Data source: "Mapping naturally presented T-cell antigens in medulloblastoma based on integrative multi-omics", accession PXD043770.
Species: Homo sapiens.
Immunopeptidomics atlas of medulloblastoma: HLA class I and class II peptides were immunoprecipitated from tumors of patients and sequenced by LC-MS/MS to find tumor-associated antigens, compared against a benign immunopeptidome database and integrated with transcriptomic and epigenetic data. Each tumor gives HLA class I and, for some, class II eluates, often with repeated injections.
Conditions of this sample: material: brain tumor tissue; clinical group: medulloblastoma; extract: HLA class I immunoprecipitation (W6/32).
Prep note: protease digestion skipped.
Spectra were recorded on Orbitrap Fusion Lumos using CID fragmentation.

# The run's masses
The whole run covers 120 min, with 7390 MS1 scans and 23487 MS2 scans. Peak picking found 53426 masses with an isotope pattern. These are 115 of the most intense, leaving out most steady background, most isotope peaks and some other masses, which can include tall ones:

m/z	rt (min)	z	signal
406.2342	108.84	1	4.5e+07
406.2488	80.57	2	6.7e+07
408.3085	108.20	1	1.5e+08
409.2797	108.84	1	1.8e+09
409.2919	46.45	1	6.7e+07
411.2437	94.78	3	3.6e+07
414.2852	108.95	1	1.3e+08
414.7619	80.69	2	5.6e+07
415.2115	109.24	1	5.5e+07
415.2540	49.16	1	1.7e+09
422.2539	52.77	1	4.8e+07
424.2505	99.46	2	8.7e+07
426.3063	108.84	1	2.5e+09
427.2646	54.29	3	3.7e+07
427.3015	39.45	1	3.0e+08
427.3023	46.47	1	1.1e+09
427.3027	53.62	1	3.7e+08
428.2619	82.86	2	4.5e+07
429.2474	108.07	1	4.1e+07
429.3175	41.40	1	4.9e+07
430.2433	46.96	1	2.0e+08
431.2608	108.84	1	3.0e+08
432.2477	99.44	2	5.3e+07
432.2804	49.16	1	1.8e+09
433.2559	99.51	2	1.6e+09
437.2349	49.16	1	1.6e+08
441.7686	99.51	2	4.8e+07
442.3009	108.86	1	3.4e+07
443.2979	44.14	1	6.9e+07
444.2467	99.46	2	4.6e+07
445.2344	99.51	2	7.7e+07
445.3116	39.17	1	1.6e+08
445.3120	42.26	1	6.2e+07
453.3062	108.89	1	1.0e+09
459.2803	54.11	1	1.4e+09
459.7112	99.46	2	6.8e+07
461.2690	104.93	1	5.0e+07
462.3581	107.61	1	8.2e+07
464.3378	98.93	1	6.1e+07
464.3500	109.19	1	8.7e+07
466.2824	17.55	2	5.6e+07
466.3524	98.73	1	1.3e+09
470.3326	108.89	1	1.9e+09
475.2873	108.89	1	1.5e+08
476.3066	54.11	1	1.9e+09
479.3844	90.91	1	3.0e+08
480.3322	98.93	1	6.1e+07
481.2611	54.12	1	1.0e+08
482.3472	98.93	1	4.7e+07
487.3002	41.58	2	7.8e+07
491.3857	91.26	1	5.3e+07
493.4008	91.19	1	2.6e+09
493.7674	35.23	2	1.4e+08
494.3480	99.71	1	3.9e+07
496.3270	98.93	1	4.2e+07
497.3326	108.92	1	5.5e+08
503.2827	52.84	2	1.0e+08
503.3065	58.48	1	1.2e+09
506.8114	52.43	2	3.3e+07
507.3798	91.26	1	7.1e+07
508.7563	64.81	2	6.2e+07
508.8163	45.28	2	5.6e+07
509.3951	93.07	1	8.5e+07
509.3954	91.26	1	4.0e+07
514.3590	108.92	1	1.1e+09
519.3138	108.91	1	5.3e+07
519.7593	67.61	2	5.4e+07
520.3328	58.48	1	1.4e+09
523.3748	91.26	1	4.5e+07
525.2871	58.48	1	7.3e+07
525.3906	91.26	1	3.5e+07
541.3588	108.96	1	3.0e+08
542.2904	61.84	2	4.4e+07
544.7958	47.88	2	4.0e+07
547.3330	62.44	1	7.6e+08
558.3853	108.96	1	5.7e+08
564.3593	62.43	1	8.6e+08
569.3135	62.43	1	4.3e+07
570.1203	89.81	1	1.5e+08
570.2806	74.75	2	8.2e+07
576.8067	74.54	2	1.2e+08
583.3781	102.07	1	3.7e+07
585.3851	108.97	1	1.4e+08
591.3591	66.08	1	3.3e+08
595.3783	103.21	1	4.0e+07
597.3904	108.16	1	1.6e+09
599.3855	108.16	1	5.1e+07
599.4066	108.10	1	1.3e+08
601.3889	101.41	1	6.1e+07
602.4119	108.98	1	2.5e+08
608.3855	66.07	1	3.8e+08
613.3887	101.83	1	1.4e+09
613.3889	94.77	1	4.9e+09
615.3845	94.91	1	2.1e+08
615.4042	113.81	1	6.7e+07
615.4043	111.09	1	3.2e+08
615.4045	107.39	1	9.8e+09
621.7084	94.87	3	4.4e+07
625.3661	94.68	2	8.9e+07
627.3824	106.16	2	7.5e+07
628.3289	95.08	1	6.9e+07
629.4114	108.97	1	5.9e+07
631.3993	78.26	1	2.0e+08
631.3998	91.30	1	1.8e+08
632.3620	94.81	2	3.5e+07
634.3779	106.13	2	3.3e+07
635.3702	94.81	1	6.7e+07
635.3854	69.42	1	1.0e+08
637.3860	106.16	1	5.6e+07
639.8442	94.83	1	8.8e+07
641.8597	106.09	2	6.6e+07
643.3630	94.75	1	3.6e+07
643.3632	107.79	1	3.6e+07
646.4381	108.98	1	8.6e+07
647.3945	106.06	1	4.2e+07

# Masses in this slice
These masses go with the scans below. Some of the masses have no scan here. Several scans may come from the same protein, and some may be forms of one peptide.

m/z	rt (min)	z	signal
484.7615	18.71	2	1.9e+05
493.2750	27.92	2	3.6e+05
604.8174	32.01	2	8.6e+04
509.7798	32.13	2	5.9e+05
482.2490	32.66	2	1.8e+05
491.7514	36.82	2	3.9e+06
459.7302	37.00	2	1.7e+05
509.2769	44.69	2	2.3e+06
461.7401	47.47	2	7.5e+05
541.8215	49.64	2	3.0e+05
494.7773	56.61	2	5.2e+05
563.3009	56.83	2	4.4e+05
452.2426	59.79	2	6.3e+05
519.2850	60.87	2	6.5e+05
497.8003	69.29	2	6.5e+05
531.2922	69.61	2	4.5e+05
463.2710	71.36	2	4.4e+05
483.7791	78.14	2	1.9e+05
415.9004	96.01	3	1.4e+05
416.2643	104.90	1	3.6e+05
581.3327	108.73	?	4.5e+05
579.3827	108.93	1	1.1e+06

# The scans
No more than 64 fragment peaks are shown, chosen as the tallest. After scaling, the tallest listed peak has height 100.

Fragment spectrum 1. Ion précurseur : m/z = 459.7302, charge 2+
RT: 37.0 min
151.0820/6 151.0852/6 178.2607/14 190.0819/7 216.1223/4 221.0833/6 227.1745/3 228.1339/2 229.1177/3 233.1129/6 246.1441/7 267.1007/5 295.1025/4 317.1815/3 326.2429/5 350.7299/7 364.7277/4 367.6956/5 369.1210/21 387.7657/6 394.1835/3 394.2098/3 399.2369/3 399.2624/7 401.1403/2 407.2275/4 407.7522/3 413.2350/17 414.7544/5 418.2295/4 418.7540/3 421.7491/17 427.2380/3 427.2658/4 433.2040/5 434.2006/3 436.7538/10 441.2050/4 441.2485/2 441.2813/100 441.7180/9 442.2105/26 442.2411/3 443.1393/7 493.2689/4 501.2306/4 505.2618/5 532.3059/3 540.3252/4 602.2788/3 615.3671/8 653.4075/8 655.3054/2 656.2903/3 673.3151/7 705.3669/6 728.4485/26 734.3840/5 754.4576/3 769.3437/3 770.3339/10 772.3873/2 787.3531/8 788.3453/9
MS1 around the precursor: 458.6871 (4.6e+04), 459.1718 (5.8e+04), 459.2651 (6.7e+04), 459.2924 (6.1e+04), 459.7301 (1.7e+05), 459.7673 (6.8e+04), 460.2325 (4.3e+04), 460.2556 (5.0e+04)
Best candidate: EVANSTANL (confidence 85%)
Protein: Talin-1 (TLN1, Q9Y490) (or a close relative)
Interpreted peaks: 228.13 (y2-H2O+); 229.12 (b2+); 246.14 (y2+); 317.18 (y3+); 418.23 (y4+); 501.23 (b5+); 505.26 (y5+); 602.28 (b6+); 655.31 (b7-H2O+); 656.29 (b7-NH3+); 673.32 (b7+); 769.34 (b8-H2O+); 770.33 (b8-NH3+); 772.39 (y8-NH3+); 787.35 (b8+)

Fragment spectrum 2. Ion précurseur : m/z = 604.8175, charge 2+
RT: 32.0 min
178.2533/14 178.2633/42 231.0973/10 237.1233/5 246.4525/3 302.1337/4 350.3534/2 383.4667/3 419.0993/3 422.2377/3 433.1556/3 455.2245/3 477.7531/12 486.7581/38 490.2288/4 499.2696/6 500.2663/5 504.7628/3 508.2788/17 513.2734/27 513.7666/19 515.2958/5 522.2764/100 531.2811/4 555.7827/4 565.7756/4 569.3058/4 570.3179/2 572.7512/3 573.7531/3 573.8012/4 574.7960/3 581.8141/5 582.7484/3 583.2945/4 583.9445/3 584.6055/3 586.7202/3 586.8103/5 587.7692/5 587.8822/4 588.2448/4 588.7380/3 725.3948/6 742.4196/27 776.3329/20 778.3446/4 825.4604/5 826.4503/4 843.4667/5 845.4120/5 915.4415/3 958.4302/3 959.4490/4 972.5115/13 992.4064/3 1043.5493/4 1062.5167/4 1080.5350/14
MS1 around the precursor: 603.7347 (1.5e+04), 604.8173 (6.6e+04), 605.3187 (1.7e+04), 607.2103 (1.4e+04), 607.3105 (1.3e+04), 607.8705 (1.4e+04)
Best candidate: KTREQVTEAF (confidence 99%)
Protein: Inositol-trisphosphate 3-kinase B (ITPKB, P27987)
Interpreted peaks: 231.10 (int. TE); 237.12 (y2+); 302.13 (int. TEA); 422.24 (b7++); 477.75 (b8-H2O++); 486.76 (b8++); 513.27 (b9-H2O++); 513.77 (b9-NH3++); 515.30 (b4+); 522.28 (b9++); 725.39 (b6-NH3+); 742.42 (b6+); 825.46 (b7-H2O+); 826.45 (b7-NH3+); 843.47 (b7+); 972.51 (b8+); 1043.55 (b9+); 1062.52 (y9-H2O+); 1080.54 (y9+)

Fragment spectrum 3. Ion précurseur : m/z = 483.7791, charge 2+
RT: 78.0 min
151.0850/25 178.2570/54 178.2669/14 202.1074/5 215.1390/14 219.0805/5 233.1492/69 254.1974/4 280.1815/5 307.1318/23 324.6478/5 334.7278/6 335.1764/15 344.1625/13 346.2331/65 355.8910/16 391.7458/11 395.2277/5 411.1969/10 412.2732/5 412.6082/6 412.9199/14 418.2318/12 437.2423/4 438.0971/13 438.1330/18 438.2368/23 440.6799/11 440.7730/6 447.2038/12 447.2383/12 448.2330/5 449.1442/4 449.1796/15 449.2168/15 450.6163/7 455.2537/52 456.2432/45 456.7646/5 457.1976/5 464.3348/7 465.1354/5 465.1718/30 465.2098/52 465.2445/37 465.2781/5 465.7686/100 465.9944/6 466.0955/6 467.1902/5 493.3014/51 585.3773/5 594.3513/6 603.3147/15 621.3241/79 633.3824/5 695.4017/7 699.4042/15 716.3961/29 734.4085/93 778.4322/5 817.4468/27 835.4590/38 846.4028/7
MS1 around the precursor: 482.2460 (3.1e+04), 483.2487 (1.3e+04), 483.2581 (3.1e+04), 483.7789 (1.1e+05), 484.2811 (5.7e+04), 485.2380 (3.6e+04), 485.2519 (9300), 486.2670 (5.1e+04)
Best candidate: VATTTFITL (confidence 99%)
Protein: Transport and Golgi organization protein 6 homolog (TANGO6, Q9C0B7)
Interpreted peaks: 215.14 (y2-H2O+); 233.15 (y2+); 346.23 (y3+); 456.24 (b5-H2O+); 493.30 (y4+); 594.35 (y5+); 603.31 (b6-H2O+); 621.32 (b6+); 695.40 (y6+); 716.40 (b7-H2O+); 734.41 (b7+); 778.43 (y7-H2O+); 817.45 (b8-H2O+); 835.46 (b8+)

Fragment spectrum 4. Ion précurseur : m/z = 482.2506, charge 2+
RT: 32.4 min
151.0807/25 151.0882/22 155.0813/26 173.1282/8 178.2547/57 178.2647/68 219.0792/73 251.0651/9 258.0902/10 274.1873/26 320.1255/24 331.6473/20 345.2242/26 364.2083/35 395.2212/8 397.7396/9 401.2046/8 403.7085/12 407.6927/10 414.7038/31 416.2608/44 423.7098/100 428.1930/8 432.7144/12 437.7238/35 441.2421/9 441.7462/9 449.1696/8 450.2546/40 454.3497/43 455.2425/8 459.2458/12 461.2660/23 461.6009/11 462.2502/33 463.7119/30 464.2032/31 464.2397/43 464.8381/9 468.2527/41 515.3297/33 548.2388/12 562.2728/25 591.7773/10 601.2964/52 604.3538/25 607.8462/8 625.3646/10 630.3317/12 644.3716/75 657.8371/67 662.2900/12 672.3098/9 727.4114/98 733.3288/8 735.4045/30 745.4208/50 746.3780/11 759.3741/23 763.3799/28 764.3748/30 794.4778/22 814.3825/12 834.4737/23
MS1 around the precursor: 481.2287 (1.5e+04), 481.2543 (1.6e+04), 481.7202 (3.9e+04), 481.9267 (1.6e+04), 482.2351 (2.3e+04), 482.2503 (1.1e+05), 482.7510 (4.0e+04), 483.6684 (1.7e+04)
Best candidate: M[+15.9949]ATEVAARV (confidence 99%)
Protein: Inositol-trisphosphate 3-kinase B (ITPKB, P27987)
Interpreted peaks: 155.08 (b2-CH4SO+); 219.08 (b2+); 274.19 (y2+); 320.13 (b3+); 345.22 (y3+); 364.21 (y7-H2O++); 401.20 (int. ATEV); 414.70 (b8-H2O++); 416.26 (y4+); 423.71 (b8++); 449.17 (b4+); 515.33 (y5+); 548.24 (b5+); 644.37 (y6+); 727.41 (y7-H2O+); 745.42 (y7+)

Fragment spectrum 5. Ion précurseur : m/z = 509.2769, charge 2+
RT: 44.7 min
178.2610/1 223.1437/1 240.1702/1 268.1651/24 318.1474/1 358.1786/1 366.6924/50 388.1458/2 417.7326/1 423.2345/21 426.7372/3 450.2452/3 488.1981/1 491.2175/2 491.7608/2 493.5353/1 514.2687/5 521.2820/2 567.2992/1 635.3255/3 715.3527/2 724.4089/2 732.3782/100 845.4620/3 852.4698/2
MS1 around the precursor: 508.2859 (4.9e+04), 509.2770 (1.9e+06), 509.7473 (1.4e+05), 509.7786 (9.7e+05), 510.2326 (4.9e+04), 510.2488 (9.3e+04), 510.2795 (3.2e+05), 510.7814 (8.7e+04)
Best candidate: ATIPNARQF (confidence 99%)
Protein: Exosome RNA helicase MTR4 (MTREX, P42285)
Interpreted peaks: 268.17 (b3-H2O+); 358.18 (y6-NH3++); 366.69 (y6++); 417.73 (b8-H2O++); 423.23 (y7++); 426.74 (b8++); 450.25 (y3+); 521.28 (y4+); 567.30 (int. PNARQ); 635.33 (y5+); 715.35 (y6-NH3+); 724.41 (b7+); 732.38 (y6+); 845.46 (y7+); 852.47 (b8+)

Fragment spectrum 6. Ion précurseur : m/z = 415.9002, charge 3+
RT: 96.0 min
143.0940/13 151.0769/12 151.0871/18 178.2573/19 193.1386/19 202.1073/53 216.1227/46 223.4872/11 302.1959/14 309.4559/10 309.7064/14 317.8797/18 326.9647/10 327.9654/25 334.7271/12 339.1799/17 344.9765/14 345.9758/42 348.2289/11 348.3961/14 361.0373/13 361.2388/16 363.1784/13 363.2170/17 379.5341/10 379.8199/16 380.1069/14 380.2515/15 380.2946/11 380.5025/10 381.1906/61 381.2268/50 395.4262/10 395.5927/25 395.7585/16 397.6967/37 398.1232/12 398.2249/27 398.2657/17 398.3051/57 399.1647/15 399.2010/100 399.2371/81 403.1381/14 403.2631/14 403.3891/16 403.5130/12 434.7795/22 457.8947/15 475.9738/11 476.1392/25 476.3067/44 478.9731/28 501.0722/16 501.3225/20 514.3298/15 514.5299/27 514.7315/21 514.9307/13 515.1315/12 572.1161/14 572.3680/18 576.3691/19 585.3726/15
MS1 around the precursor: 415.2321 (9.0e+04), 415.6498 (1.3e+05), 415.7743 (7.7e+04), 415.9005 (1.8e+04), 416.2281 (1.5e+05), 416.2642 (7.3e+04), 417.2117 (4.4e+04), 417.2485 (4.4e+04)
Best candidate: no reliable match

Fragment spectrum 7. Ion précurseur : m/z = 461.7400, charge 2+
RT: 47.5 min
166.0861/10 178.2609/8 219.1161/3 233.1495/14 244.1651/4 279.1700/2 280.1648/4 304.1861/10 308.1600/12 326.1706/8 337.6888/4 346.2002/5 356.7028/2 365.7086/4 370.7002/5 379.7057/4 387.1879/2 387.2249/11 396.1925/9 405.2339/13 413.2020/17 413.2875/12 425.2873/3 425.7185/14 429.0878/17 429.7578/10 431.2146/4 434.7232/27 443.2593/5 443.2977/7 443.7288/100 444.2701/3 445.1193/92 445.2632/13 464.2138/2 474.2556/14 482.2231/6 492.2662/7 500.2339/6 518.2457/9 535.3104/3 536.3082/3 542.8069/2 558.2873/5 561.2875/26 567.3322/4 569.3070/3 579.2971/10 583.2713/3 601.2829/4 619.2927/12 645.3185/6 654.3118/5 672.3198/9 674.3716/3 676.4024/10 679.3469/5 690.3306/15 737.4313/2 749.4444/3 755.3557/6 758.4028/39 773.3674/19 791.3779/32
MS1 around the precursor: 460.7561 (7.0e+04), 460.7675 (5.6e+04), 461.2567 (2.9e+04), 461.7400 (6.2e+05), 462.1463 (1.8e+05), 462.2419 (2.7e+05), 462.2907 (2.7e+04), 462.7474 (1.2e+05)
Best candidate: ETISSTATL (confidence 99%)
Protein: Inositol-trisphosphate 3-kinase B (ITPKB, P27987)
Interpreted peaks: 233.15 (y2+); 304.19 (y3+); 326.17 (b3-H2O+); 387.22 (y4-H2O+); 405.23 (y4+); 413.20 (b4-H2O+); 431.21 (b4+); 474.26 (y5-H2O+); 492.27 (y5+); 500.23 (b5-H2O+); 518.25 (b5+); 561.29 (y6-H2O+); 579.30 (y6+); 601.28 (b6-H2O+); 619.29 (b6+); 672.32 (b7-H2O+); 674.37 (y7-H2O+); 690.33 (b7+); 773.37 (b8-H2O+); 791.38 (b8+)

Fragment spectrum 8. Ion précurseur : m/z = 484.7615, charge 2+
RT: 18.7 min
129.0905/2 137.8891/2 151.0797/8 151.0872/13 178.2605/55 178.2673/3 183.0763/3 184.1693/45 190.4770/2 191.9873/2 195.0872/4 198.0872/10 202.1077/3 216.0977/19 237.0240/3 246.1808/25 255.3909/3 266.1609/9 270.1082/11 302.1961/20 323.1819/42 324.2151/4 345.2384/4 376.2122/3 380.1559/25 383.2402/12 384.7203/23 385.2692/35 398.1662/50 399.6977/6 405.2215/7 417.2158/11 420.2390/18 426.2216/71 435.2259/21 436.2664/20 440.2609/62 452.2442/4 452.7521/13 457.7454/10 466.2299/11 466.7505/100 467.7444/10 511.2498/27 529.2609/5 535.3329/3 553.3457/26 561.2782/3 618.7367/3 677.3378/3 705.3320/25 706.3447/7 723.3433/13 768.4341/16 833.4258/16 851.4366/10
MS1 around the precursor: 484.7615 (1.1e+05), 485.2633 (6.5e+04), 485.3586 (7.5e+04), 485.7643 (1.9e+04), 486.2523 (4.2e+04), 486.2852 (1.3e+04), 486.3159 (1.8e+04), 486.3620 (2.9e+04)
Best candidate: EASQLGHKV (confidence 99%)
Protein: Talin-1 (TLN1, Q9Y490)
Interpreted peaks: 183.08 (b2-H2O+); 195.09 (int. GH); 198.09 (int. SQ-H2O); 216.10 (int. SQ); 246.18 (y2+); 266.16 (int. HK); 270.11 (b3-H2O+); 323.18 (int. GHK); 376.21 (y7-NH3++); 383.24 (y3+); 384.72 (y7++); 398.17 (b4-H2O+); 417.22 (b8-H2O++); 420.24 (y8++); 426.22 (b8++); 436.27 (int. LGHK); 440.26 (y4+); 511.25 (b5-H2O+); 529.26 (b5+); 553.35 (y5+); 705.33 (b7-H2O+); 723.34 (b7+); 768.43 (y7+); 833.43 (b8-H2O+); 851.44 (b8+)

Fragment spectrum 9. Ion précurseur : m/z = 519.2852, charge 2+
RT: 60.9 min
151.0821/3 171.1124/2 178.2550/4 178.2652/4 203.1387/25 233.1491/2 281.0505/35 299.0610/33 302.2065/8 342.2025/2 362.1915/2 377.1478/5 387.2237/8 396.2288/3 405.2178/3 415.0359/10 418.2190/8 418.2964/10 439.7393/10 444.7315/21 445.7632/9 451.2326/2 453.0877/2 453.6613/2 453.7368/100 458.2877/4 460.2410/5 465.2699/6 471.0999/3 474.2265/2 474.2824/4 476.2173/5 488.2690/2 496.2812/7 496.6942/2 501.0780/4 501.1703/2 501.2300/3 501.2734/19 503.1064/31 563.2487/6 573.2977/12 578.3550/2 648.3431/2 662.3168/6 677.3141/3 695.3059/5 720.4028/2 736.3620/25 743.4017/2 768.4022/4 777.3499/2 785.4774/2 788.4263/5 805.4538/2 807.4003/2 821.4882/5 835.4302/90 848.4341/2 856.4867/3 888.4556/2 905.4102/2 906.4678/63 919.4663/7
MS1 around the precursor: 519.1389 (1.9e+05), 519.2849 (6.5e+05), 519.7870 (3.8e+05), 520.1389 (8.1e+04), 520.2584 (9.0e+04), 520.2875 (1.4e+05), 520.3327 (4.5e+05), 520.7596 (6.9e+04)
Best candidate: DTSRIYVAL (confidence 99%)
Protein: Protein UXT (UXT, Q9UBK9)
Interpreted peaks: 171.11 (int. VA); 203.14 (y2+); 302.21 (y3+); 418.22 (b7++); 444.73 (b8-H2O++); 453.74 (b8++); 465.27 (y4+); 573.30 (b5+); 578.36 (y5+); 736.36 (b6+); 821.49 (y7+); 835.43 (b7+); 888.46 (b8-H2O+); 906.47 (b8+)

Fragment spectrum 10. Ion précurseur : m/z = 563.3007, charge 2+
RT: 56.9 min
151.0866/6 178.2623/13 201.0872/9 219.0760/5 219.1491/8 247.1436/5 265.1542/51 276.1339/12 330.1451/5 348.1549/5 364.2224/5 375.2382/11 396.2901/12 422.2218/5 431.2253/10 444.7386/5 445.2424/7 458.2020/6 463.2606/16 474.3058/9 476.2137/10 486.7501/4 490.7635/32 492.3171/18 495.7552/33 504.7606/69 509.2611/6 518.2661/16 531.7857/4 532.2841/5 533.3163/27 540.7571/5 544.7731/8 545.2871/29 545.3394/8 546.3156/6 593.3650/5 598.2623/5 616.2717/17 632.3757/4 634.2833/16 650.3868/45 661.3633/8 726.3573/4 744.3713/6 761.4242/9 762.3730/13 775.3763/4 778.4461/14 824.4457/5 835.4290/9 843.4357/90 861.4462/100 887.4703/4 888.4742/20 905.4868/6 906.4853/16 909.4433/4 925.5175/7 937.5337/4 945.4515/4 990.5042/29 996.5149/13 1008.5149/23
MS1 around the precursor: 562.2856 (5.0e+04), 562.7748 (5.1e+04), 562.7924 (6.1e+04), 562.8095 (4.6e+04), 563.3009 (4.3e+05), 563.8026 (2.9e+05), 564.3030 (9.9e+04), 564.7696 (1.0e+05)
Best candidate: EAFQGTKVFV (confidence 99%)
Protein: Proteasome activator complex subunit 3 (PSME3, P61289)
Interpreted peaks: 201.09 (b2+); 247.14 (y2-H2O+); 265.15 (y2+); 276.13 (int. FQ); 330.15 (b3-H2O+); 348.15 (b3+); 364.22 (y3+); 375.24 (int. KVF); 422.22 (b8-H2O++); 431.23 (b8++); 458.20 (b4-H2O+); 463.26 (y8++); 474.31 (y4-H2O+); 476.21 (b4+); 492.32 (y4+); 495.76 (b9-H2O++); 504.76 (b9++); 593.37 (y5+); 616.27 (b6-H2O+); 632.38 (y6-H2O+); 634.28 (b6+); 650.39 (y6+); 744.37 (b7-H2O+); 761.42 (y7-NH3+); 762.37 (b7+); 778.45 (y7+); 843.44 (b8-H2O+); 861.45 (b8+); 925.52 (y8+); 990.50 (b9-H2O+); 1008.51 (b9+)

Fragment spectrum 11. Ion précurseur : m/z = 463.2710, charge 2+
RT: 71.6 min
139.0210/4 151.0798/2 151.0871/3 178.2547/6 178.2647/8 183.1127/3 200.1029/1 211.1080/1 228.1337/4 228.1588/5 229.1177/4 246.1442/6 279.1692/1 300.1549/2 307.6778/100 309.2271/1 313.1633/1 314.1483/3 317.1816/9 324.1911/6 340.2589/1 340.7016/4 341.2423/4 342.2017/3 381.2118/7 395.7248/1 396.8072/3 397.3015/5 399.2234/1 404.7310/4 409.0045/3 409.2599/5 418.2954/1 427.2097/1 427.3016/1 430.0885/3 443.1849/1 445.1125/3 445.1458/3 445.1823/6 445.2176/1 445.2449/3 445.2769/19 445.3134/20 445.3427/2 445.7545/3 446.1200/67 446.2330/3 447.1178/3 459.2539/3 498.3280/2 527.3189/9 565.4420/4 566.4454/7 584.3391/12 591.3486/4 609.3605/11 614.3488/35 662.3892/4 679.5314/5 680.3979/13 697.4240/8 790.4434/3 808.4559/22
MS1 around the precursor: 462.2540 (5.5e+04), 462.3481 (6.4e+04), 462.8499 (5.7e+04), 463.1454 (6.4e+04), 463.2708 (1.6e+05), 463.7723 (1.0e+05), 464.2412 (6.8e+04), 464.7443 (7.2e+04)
Best candidate: EVLGPLAQV (confidence 99%)
Protein: Homeobox protein SIX5 (SIX5, Q8N196)
Interpreted peaks: 211.11 (b2-H2O+); 228.13 (y2-H2O+); 229.12 (b2+); 246.14 (y2+); 300.15 (y3-NH3+); 317.18 (y3+); 324.19 (b3-H2O+); 342.20 (b3+); 381.21 (b4-H2O+); 399.22 (b4+); 527.32 (y5+); 584.34 (y6+); 591.35 (b6-H2O+); 609.36 (b6+); 662.39 (b7-H2O+); 680.40 (b7+); 697.42 (y7+); 790.44 (b8-H2O+); 808.46 (b8+)

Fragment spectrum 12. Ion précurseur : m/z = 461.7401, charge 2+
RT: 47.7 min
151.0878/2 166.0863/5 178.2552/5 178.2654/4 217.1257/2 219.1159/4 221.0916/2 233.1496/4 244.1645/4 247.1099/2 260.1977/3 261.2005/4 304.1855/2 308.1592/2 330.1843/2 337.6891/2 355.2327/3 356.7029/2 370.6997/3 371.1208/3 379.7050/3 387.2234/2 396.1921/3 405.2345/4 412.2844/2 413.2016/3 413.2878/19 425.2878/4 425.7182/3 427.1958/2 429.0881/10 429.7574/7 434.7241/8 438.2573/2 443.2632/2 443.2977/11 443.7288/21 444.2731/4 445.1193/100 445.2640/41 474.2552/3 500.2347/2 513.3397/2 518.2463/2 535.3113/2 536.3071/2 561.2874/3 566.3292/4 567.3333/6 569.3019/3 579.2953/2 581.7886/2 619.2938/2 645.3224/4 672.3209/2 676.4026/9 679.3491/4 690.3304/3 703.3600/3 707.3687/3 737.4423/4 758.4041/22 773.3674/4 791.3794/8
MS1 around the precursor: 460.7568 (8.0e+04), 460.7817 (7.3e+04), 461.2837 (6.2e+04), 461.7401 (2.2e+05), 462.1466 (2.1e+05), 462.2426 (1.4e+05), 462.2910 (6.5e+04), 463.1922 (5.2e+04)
Same precursor as scan 7 and at about the same time. The peaks in common include scan 7's b5+, b6+, b7+, b8+, y2+, y3+, y4+ and y6+.
Best candidate: ETISSTATL (confidence 90%)
Protein: Inositol-trisphosphate 3-kinase B (ITPKB, P27987)
Interpreted peaks: 233.15 (y2+); 304.19 (y3+); 387.22 (y4-H2O+); 405.23 (y4+); 413.20 (b4-H2O+); 474.26 (y5-H2O+); 500.23 (b5-H2O+); 518.25 (b5+); 561.29 (y6-H2O+); 579.30 (y6+); 619.29 (b6+); 672.32 (b7-H2O+); 690.33 (b7+); 773.37 (b8-H2O+); 791.38 (b8+)

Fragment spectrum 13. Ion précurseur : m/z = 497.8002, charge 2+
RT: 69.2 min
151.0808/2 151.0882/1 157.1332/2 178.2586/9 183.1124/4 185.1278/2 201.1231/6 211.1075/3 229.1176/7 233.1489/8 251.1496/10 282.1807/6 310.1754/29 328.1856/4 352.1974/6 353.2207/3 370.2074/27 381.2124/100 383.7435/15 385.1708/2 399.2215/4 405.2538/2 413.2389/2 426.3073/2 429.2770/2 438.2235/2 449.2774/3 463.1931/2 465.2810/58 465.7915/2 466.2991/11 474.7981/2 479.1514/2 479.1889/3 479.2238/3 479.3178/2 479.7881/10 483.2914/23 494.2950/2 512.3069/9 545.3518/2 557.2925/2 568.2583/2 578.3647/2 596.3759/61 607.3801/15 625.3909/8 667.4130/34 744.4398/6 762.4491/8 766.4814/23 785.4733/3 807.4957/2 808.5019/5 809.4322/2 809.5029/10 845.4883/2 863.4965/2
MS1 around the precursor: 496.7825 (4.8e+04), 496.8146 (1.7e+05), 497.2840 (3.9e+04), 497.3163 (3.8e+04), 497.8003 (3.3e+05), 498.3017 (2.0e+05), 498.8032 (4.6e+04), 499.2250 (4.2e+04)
Best candidate: EVVALLHTL (confidence 99%)
Protein: Putative HERC2-like protein 3 (HERC2P3, Q9BVR0)
Interpreted peaks: 157.13 (int. AL-CO); 185.13 (int. AL); 201.12 (a2+); 211.11 (b2-H2O+); 229.12 (b2+); 233.15 (y2+); 251.15 (int. LH); 310.18 (b3-H2O+); 328.19 (b3+); 352.20 (y3-H2O+); 370.21 (y3+); 381.21 (b4-H2O+); 383.74 (y7++); 399.22 (b4+); 465.28 (y4-H2O+); 483.29 (y4+); 494.30 (b5-H2O+); 512.31 (b5+); 578.36 (y5-H2O+); 596.38 (y5+); 607.38 (b6-H2O+); 625.39 (b6+); 667.41 (y6+); 744.44 (b7-H2O+); 762.45 (b7+); 766.48 (y7+); 845.49 (b8-H2O+); 863.50 (b8+)

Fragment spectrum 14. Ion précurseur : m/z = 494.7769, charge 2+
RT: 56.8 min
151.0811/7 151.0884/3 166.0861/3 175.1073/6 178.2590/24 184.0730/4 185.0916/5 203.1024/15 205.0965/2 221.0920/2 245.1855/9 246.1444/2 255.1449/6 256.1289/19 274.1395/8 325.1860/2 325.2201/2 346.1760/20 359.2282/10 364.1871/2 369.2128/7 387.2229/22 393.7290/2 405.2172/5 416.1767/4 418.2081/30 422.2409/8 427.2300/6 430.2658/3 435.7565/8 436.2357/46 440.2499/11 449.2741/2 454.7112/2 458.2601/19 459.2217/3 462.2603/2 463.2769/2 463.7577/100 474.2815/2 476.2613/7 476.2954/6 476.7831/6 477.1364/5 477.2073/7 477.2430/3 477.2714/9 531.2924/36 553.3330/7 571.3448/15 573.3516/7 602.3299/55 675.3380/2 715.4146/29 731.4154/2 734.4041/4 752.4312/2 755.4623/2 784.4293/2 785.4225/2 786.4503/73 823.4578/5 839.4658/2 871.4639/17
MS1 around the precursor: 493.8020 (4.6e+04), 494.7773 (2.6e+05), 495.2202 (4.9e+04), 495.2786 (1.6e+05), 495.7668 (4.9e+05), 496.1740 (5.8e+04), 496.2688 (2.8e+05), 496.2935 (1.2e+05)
Best candidate: TTALAIYHV (confidence 99%)
Protein: Lysosomal-associated transmembrane protein 5 (LAPTM5, Q13571)
Interpreted peaks: 175.11 (a2+); 185.09 (b2-H2O+); 203.10 (b2+); 246.14 (a3+); 255.14 (y2+); 256.13 (b3-H2O+); 274.14 (b3+); 359.23 (a4+); 369.21 (b4-H2O+); 387.22 (b4+); 393.73 (y7++); 418.21 (y3+); 427.23 (b8-H2O++); 430.27 (a5+); 436.24 (b8++); 440.25 (b5-H2O+); 458.26 (b5+); 531.29 (y4+); 553.33 (b6-H2O+); 571.34 (b6+); 602.33 (y5+); 715.41 (y6+); 734.40 (b7+); 786.45 (y7+); 871.46 (b8+)

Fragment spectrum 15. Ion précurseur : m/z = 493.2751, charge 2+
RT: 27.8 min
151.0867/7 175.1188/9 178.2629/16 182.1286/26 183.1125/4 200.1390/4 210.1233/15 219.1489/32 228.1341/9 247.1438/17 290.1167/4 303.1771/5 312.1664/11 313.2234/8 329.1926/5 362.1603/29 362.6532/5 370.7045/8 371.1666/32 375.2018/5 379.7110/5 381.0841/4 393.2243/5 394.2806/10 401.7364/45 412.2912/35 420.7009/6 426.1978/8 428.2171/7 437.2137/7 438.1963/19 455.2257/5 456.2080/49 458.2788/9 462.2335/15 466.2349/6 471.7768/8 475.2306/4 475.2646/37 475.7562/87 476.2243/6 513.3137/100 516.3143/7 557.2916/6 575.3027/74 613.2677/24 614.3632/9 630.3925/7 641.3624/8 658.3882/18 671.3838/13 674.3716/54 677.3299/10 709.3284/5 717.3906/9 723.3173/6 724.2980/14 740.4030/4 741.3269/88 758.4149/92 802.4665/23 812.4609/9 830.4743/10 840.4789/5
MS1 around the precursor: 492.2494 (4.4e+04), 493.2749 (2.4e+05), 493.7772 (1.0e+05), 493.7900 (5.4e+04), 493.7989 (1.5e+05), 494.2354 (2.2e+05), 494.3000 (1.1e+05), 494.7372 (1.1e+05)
Best candidate: QVSGTPLQR (confidence 99%)
Protein: Protein ITPRID2 (ITPRID2, P28290)
Interpreted peaks: 175.12 (y1+); 200.14 (a2+); 210.12 (b2-H2O+); 228.13 (b2+); 303.18 (y2+); 370.70 (y7-H2O++); 379.71 (y7++); 455.23 (b5-H2O+); 456.21 (b5-NH3+); 513.31 (y4+); 614.36 (y5+); 671.38 (y6+); 740.40 (y7-H2O+); 758.41 (y7+)

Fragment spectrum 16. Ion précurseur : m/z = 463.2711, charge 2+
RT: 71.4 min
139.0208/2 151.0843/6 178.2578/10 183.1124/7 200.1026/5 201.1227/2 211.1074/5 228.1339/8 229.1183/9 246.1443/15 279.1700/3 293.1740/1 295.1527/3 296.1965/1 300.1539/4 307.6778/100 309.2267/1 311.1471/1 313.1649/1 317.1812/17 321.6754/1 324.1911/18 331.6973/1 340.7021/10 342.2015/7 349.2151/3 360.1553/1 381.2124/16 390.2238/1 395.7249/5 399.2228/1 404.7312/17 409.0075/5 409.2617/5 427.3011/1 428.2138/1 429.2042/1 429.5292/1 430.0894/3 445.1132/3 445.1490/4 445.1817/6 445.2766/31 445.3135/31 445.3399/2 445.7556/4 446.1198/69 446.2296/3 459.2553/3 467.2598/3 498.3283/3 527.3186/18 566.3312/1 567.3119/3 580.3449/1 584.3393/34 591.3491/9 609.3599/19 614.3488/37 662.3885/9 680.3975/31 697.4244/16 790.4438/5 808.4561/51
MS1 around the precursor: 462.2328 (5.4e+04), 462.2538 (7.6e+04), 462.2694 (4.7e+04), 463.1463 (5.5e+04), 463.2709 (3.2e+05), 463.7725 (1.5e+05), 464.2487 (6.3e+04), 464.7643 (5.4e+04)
The same precursor as scan 11 and at about the same time. The peaks in common include scan 11's b6+, b7+, b8+, y2+, y3+, y5+, y6+ and y7+.
Best candidate: EVLGPLAQV (confidence 99%)
Protein: Homeobox protein SIX5 (SIX5, Q8N196)
Interpreted peaks: 200.10 (int. AQ); 201.12 (a2+); 211.11 (b2-H2O+); 228.13 (y2-H2O+); 229.12 (b2+); 246.14 (y2+); 300.15 (y3-NH3+); 317.18 (y3+); 324.19 (b3-H2O+); 342.20 (b3+); 381.21 (b4-H2O+); 399.22 (b4+); 527.32 (y5+); 567.31 (y6-NH3+); 584.34 (y6+); 591.35 (b6-H2O+); 609.36 (b6+); 662.39 (b7-H2O+); 680.40 (b7+); 697.42 (y7+); 790.44 (b8-H2O+); 808.46 (b8+)

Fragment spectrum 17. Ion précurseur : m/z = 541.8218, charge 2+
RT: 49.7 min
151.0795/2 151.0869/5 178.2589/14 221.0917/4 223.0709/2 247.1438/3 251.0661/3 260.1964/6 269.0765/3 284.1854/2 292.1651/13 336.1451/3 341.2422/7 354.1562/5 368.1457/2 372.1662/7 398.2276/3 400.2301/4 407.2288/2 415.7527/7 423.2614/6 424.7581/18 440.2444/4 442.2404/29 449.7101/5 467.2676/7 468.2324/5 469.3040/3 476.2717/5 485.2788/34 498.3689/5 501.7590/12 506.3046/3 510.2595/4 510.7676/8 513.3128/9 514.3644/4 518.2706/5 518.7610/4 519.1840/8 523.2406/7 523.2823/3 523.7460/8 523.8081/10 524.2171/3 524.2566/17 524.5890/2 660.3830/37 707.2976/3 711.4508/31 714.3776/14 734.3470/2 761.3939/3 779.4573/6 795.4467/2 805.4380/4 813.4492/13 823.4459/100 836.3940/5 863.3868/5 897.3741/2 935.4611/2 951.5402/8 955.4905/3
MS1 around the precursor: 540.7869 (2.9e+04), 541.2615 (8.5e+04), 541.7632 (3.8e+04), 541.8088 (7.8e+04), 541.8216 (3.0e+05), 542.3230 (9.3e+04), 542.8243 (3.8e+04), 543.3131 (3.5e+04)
Best candidate: ATARIFYKL (confidence 99%)
Protein: Epoxide hydrolase 1 (EPHX1, P07099)
Interpreted peaks: 260.20 (y2+); 400.23 (b4+); 423.26 (y3+); 467.27 (b8-H2O++); 476.27 (b8++); 506.30 (y8++); 513.31 (b5+); 660.38 (b6+); 795.45 (a7+); 805.44 (b7-H2O+); 823.45 (b7+); 951.54 (b8+)

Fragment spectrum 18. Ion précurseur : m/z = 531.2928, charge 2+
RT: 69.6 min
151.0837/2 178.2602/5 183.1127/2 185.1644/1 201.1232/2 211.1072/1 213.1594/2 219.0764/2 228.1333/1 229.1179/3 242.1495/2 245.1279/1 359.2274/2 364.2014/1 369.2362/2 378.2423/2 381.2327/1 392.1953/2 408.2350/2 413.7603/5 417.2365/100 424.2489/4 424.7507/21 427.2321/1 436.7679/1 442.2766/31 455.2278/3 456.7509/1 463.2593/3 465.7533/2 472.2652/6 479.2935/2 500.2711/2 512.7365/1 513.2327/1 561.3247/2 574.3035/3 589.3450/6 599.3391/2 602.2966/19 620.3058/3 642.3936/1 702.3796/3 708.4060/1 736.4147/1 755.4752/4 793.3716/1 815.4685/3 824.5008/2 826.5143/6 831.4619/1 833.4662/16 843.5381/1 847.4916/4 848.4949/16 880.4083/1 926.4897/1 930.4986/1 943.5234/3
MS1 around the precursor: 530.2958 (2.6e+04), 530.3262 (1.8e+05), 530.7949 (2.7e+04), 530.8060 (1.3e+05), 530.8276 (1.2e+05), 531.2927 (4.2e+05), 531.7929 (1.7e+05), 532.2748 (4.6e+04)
Best candidate: EVPFFPARV (confidence 99%)
Protein: Iron-responsive element-binding protein 2 (IREB2, P48200)
Interpreted peaks: 201.12 (a2+); 211.11 (b2-H2O+); 229.12 (b2+); 245.13 (int. PF); 392.20 (int. PFF); 417.24 (y7++); 442.28 (y4+); 455.23 (b4-H2O+); 472.27 (int. FPAR); 589.35 (y5+); 602.30 (b5-H2O+); 620.31 (b5+); 736.41 (y6+); 833.47 (y7+); 926.49 (b8-H2O+)

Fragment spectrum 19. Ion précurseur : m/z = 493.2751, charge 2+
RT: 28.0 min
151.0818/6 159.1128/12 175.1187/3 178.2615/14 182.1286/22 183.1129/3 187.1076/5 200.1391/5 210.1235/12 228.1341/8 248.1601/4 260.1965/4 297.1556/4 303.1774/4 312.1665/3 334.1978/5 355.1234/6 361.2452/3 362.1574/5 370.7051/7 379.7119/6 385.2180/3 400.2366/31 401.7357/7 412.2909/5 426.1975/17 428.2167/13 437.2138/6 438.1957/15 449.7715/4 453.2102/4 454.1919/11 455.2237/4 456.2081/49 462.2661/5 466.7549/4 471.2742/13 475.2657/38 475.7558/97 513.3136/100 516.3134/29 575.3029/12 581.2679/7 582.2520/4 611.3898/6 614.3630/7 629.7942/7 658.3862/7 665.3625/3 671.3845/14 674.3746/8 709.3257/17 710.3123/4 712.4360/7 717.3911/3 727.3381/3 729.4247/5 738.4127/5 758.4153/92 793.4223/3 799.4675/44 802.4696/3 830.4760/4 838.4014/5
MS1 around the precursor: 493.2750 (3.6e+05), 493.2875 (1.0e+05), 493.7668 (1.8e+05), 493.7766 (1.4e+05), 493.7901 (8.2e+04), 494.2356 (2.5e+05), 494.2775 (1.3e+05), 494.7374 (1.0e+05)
Same precursor as scan 15 and at about the same time. Shared peaks include scan 15's b2+, y1+, y2+, y4+, y5+, y6+, y7+ and y7++.
Best candidate: QVSGTPLQR (confidence 99%)
Protein: Protein ITPRID2 (ITPRID2, P28290)
Interpreted peaks: 175.12 (y1+); 200.14 (a2+); 210.12 (b2-H2O+); 228.13 (b2+); 297.16 (b3-H2O+); 303.18 (y2+); 370.71 (y7-H2O++); 379.71 (y7++); 455.22 (b5-H2O+); 456.21 (b5-NH3+); 513.31 (y4+); 614.36 (y5+); 665.36 (b7-H2O+); 671.38 (y6+); 758.42 (y7+); 793.42 (b8-H2O+)

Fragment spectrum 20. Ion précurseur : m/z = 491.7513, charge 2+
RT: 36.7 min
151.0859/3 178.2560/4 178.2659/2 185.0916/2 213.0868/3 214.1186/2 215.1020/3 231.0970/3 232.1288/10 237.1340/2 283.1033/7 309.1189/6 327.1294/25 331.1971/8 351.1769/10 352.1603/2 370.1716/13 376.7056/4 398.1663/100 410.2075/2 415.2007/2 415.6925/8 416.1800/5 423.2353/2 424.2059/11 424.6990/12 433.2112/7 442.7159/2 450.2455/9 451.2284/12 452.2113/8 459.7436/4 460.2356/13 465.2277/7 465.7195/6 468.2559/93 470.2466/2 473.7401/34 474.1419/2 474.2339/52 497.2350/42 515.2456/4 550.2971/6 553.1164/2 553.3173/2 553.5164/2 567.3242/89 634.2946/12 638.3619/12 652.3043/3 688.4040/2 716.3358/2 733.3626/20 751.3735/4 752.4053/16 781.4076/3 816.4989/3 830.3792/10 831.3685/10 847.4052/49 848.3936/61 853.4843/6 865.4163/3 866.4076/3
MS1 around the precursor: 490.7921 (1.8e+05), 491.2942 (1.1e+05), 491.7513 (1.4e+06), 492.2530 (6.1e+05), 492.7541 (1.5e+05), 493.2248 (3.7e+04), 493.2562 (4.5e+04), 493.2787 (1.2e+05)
Best candidate: ETNAVHVNV (confidence 99%)
Protein: Bridge-like lipid transfer protein family member 1 (BLTP1, Q2LD37)
Interpreted peaks: 213.09 (b2-H2O+); 214.12 (y2-H2O+); 215.10 (y2-NH3+); 231.10 (b2+); 232.13 (y2+); 237.13 (int. VH); 327.13 (b3-H2O+); 331.20 (y3+); 351.18 (int. HVN); 376.71 (y7++); 398.17 (b4-H2O+); 416.18 (b4+); 424.21 (b8-H2O++); 424.70 (b8-NH3++); 433.21 (b8++); 450.25 (y4-H2O+); 451.23 (y4-NH3+); 468.26 (y4+); 497.24 (b5-H2O+); 515.25 (b5+); 550.30 (y5-NH3+); 567.32 (y5+); 634.29 (b6-H2O+); 638.36 (y6+); 652.30 (b6+); 733.36 (b7-H2O+); 751.37 (b7+); 752.41 (y7+); 847.41 (b8-H2O+); 848.39 (b8-NH3+); 865.42 (b8+)

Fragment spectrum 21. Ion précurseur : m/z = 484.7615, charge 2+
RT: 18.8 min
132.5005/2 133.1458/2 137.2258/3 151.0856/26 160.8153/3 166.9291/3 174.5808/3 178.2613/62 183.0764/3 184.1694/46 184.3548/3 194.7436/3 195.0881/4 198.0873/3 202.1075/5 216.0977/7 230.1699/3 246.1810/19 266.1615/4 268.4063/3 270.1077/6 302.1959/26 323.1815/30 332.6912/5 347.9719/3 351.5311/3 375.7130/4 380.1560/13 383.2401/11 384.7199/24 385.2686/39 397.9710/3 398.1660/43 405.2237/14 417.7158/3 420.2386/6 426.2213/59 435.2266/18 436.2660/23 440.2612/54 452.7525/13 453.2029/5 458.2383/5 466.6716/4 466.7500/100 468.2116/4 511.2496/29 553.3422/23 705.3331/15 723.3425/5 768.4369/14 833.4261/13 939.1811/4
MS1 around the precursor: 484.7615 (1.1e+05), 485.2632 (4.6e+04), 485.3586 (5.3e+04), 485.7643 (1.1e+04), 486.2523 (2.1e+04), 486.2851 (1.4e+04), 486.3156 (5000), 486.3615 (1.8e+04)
The same precursor as scan 8 and at about the same time. Recurring here: that scan's b8++, y2+, y3+, y4+, y5+, y7+, y7++ and y8++.
Best candidate: EASQLGHKV (confidence 99%)
Protein: Talin-1 (TLN1, Q9Y490)
Interpreted peaks: 183.08 (b2-H2O+); 195.09 (int. GH); 198.09 (int. SQ-H2O); 216.10 (int. SQ); 246.18 (y2+); 266.16 (int. HK); 270.11 (b3-H2O+); 323.18 (int. GHK); 332.69 (y6-NH3++); 375.71 (y7-H2O++); 383.24 (y3+); 384.72 (y7++); 398.17 (b4-H2O+); 420.24 (y8++); 426.22 (b8++); 436.27 (int. LGHK); 440.26 (y4+); 511.25 (b5-H2O+); 553.34 (y5+); 705.33 (b7-H2O+); 723.34 (b7+); 768.44 (y7+); 833.43 (b8-H2O+)

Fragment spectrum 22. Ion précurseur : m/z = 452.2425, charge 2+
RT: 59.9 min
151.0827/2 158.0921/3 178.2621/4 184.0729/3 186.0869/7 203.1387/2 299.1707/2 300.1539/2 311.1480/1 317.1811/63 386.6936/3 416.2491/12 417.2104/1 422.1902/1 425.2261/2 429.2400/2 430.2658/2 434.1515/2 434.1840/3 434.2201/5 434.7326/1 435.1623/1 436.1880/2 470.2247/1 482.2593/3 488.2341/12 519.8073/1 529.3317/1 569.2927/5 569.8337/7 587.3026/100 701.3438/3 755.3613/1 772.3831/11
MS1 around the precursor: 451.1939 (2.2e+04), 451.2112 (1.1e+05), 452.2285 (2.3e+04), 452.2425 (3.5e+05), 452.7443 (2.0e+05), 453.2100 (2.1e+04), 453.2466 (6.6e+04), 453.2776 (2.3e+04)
Best candidate: ATSDLVNAI (confidence 99%)
Protein: Talin-1 (TLN1, Q9Y490)
Interpreted peaks: 158.09 (int. NA-CO); 186.09 (int. NA); 203.14 (y2+); 299.17 (y3-H2O+); 300.15 (y3-NH3+); 317.18 (y3+); 416.25 (y4+); 470.22 (b5-H2O+); 488.23 (b5+); 529.33 (y5+); 569.29 (b6-H2O+); 587.30 (b6+); 701.34 (b7+); 755.36 (b8-NH3+); 772.38 (b8+)

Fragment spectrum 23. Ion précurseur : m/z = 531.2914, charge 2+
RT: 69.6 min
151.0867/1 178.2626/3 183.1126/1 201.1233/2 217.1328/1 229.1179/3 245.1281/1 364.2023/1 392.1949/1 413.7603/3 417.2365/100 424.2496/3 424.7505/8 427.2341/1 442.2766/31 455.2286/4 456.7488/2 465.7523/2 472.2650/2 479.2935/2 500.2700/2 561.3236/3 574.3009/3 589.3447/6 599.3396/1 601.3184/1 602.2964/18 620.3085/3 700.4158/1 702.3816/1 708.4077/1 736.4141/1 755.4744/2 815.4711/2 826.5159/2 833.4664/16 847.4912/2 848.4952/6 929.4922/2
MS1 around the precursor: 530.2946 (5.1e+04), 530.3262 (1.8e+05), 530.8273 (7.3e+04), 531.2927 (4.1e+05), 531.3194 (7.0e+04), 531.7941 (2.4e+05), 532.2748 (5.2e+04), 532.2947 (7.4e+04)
The same precursor as scan 18 and at about the same time. Shared peaks include that scan's b2+, b5+, y4+, y5+, y6+, y7+ and y7++.
Best candidate: EVPFFPARV (confidence 99%)
Protein: Iron-responsive element-binding protein 2 (IREB2, P48200)
Interpreted peaks: 201.12 (a2+); 217.13 (int. PF-CO); 229.12 (b2+); 245.13 (int. PF); 392.19 (int. PFF); 417.24 (y7++); 442.28 (y4+); 455.23 (b4-H2O+); 472.27 (int. FPAR); 589.34 (y5+); 602.30 (b5-H2O+); 620.31 (b5+); 736.41 (y6+); 833.47 (y7+)

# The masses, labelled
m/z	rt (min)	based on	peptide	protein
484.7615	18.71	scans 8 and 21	EASQLGHKV	TLN1
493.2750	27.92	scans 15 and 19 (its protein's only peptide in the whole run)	QVSGTPLQR	ITPRID2 (rests on one peptide)
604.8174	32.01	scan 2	KTREQVTEAF	ITPKB
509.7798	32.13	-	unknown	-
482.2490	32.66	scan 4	M[+15.9949]ATEVAARV	ITPKB
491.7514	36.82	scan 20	ETNAVHVNV	BLTP1
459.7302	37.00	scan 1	EVANSTANL	TLN1 (or a close relative)
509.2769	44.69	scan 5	ATIPNARQF	MTREX
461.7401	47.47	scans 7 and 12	ETISSTATL	ITPKB
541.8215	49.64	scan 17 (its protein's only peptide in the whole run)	ATARIFYKL	EPHX1 (rests on one peptide)
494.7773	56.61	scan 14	TTALAIYHV	LAPTM5
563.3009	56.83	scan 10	EAFQGTKVFV	PSME3
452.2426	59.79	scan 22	ATSDLVNAI	TLN1
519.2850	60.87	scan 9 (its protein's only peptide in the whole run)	DTSRIYVAL	UXT (rests on one peptide)
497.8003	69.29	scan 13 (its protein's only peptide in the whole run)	EVVALLHTL	HERC2P3 (rests on one peptide)
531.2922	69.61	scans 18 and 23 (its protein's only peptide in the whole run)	EVPFFPARV	IREB2 (rests on one peptide)
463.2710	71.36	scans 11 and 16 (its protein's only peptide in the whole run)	EVLGPLAQV	SIX5 (rests on one peptide)
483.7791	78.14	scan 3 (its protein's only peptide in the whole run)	VATTTFITL	TANGO6 (rests on one peptide)
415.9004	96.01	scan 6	unknown	-
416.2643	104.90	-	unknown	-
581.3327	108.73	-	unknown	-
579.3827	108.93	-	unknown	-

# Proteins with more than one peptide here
- Scans 1, 8, 21 and 22: 3 peptides of Talin-1 (TLN1, Q9Y490). These scans cover residues 832-840, 1531-1539 and 1723-1731 of its 2541 residues. 1 of the peptides could also come from a close relative.
- Scans 2, 4, 7 and 12: 3 peptides of Inositol-trisphosphate 3-kinase B (ITPKB, P27987). These scans cover residues 302-310, 801-809 and 831-840 of its 946 residues.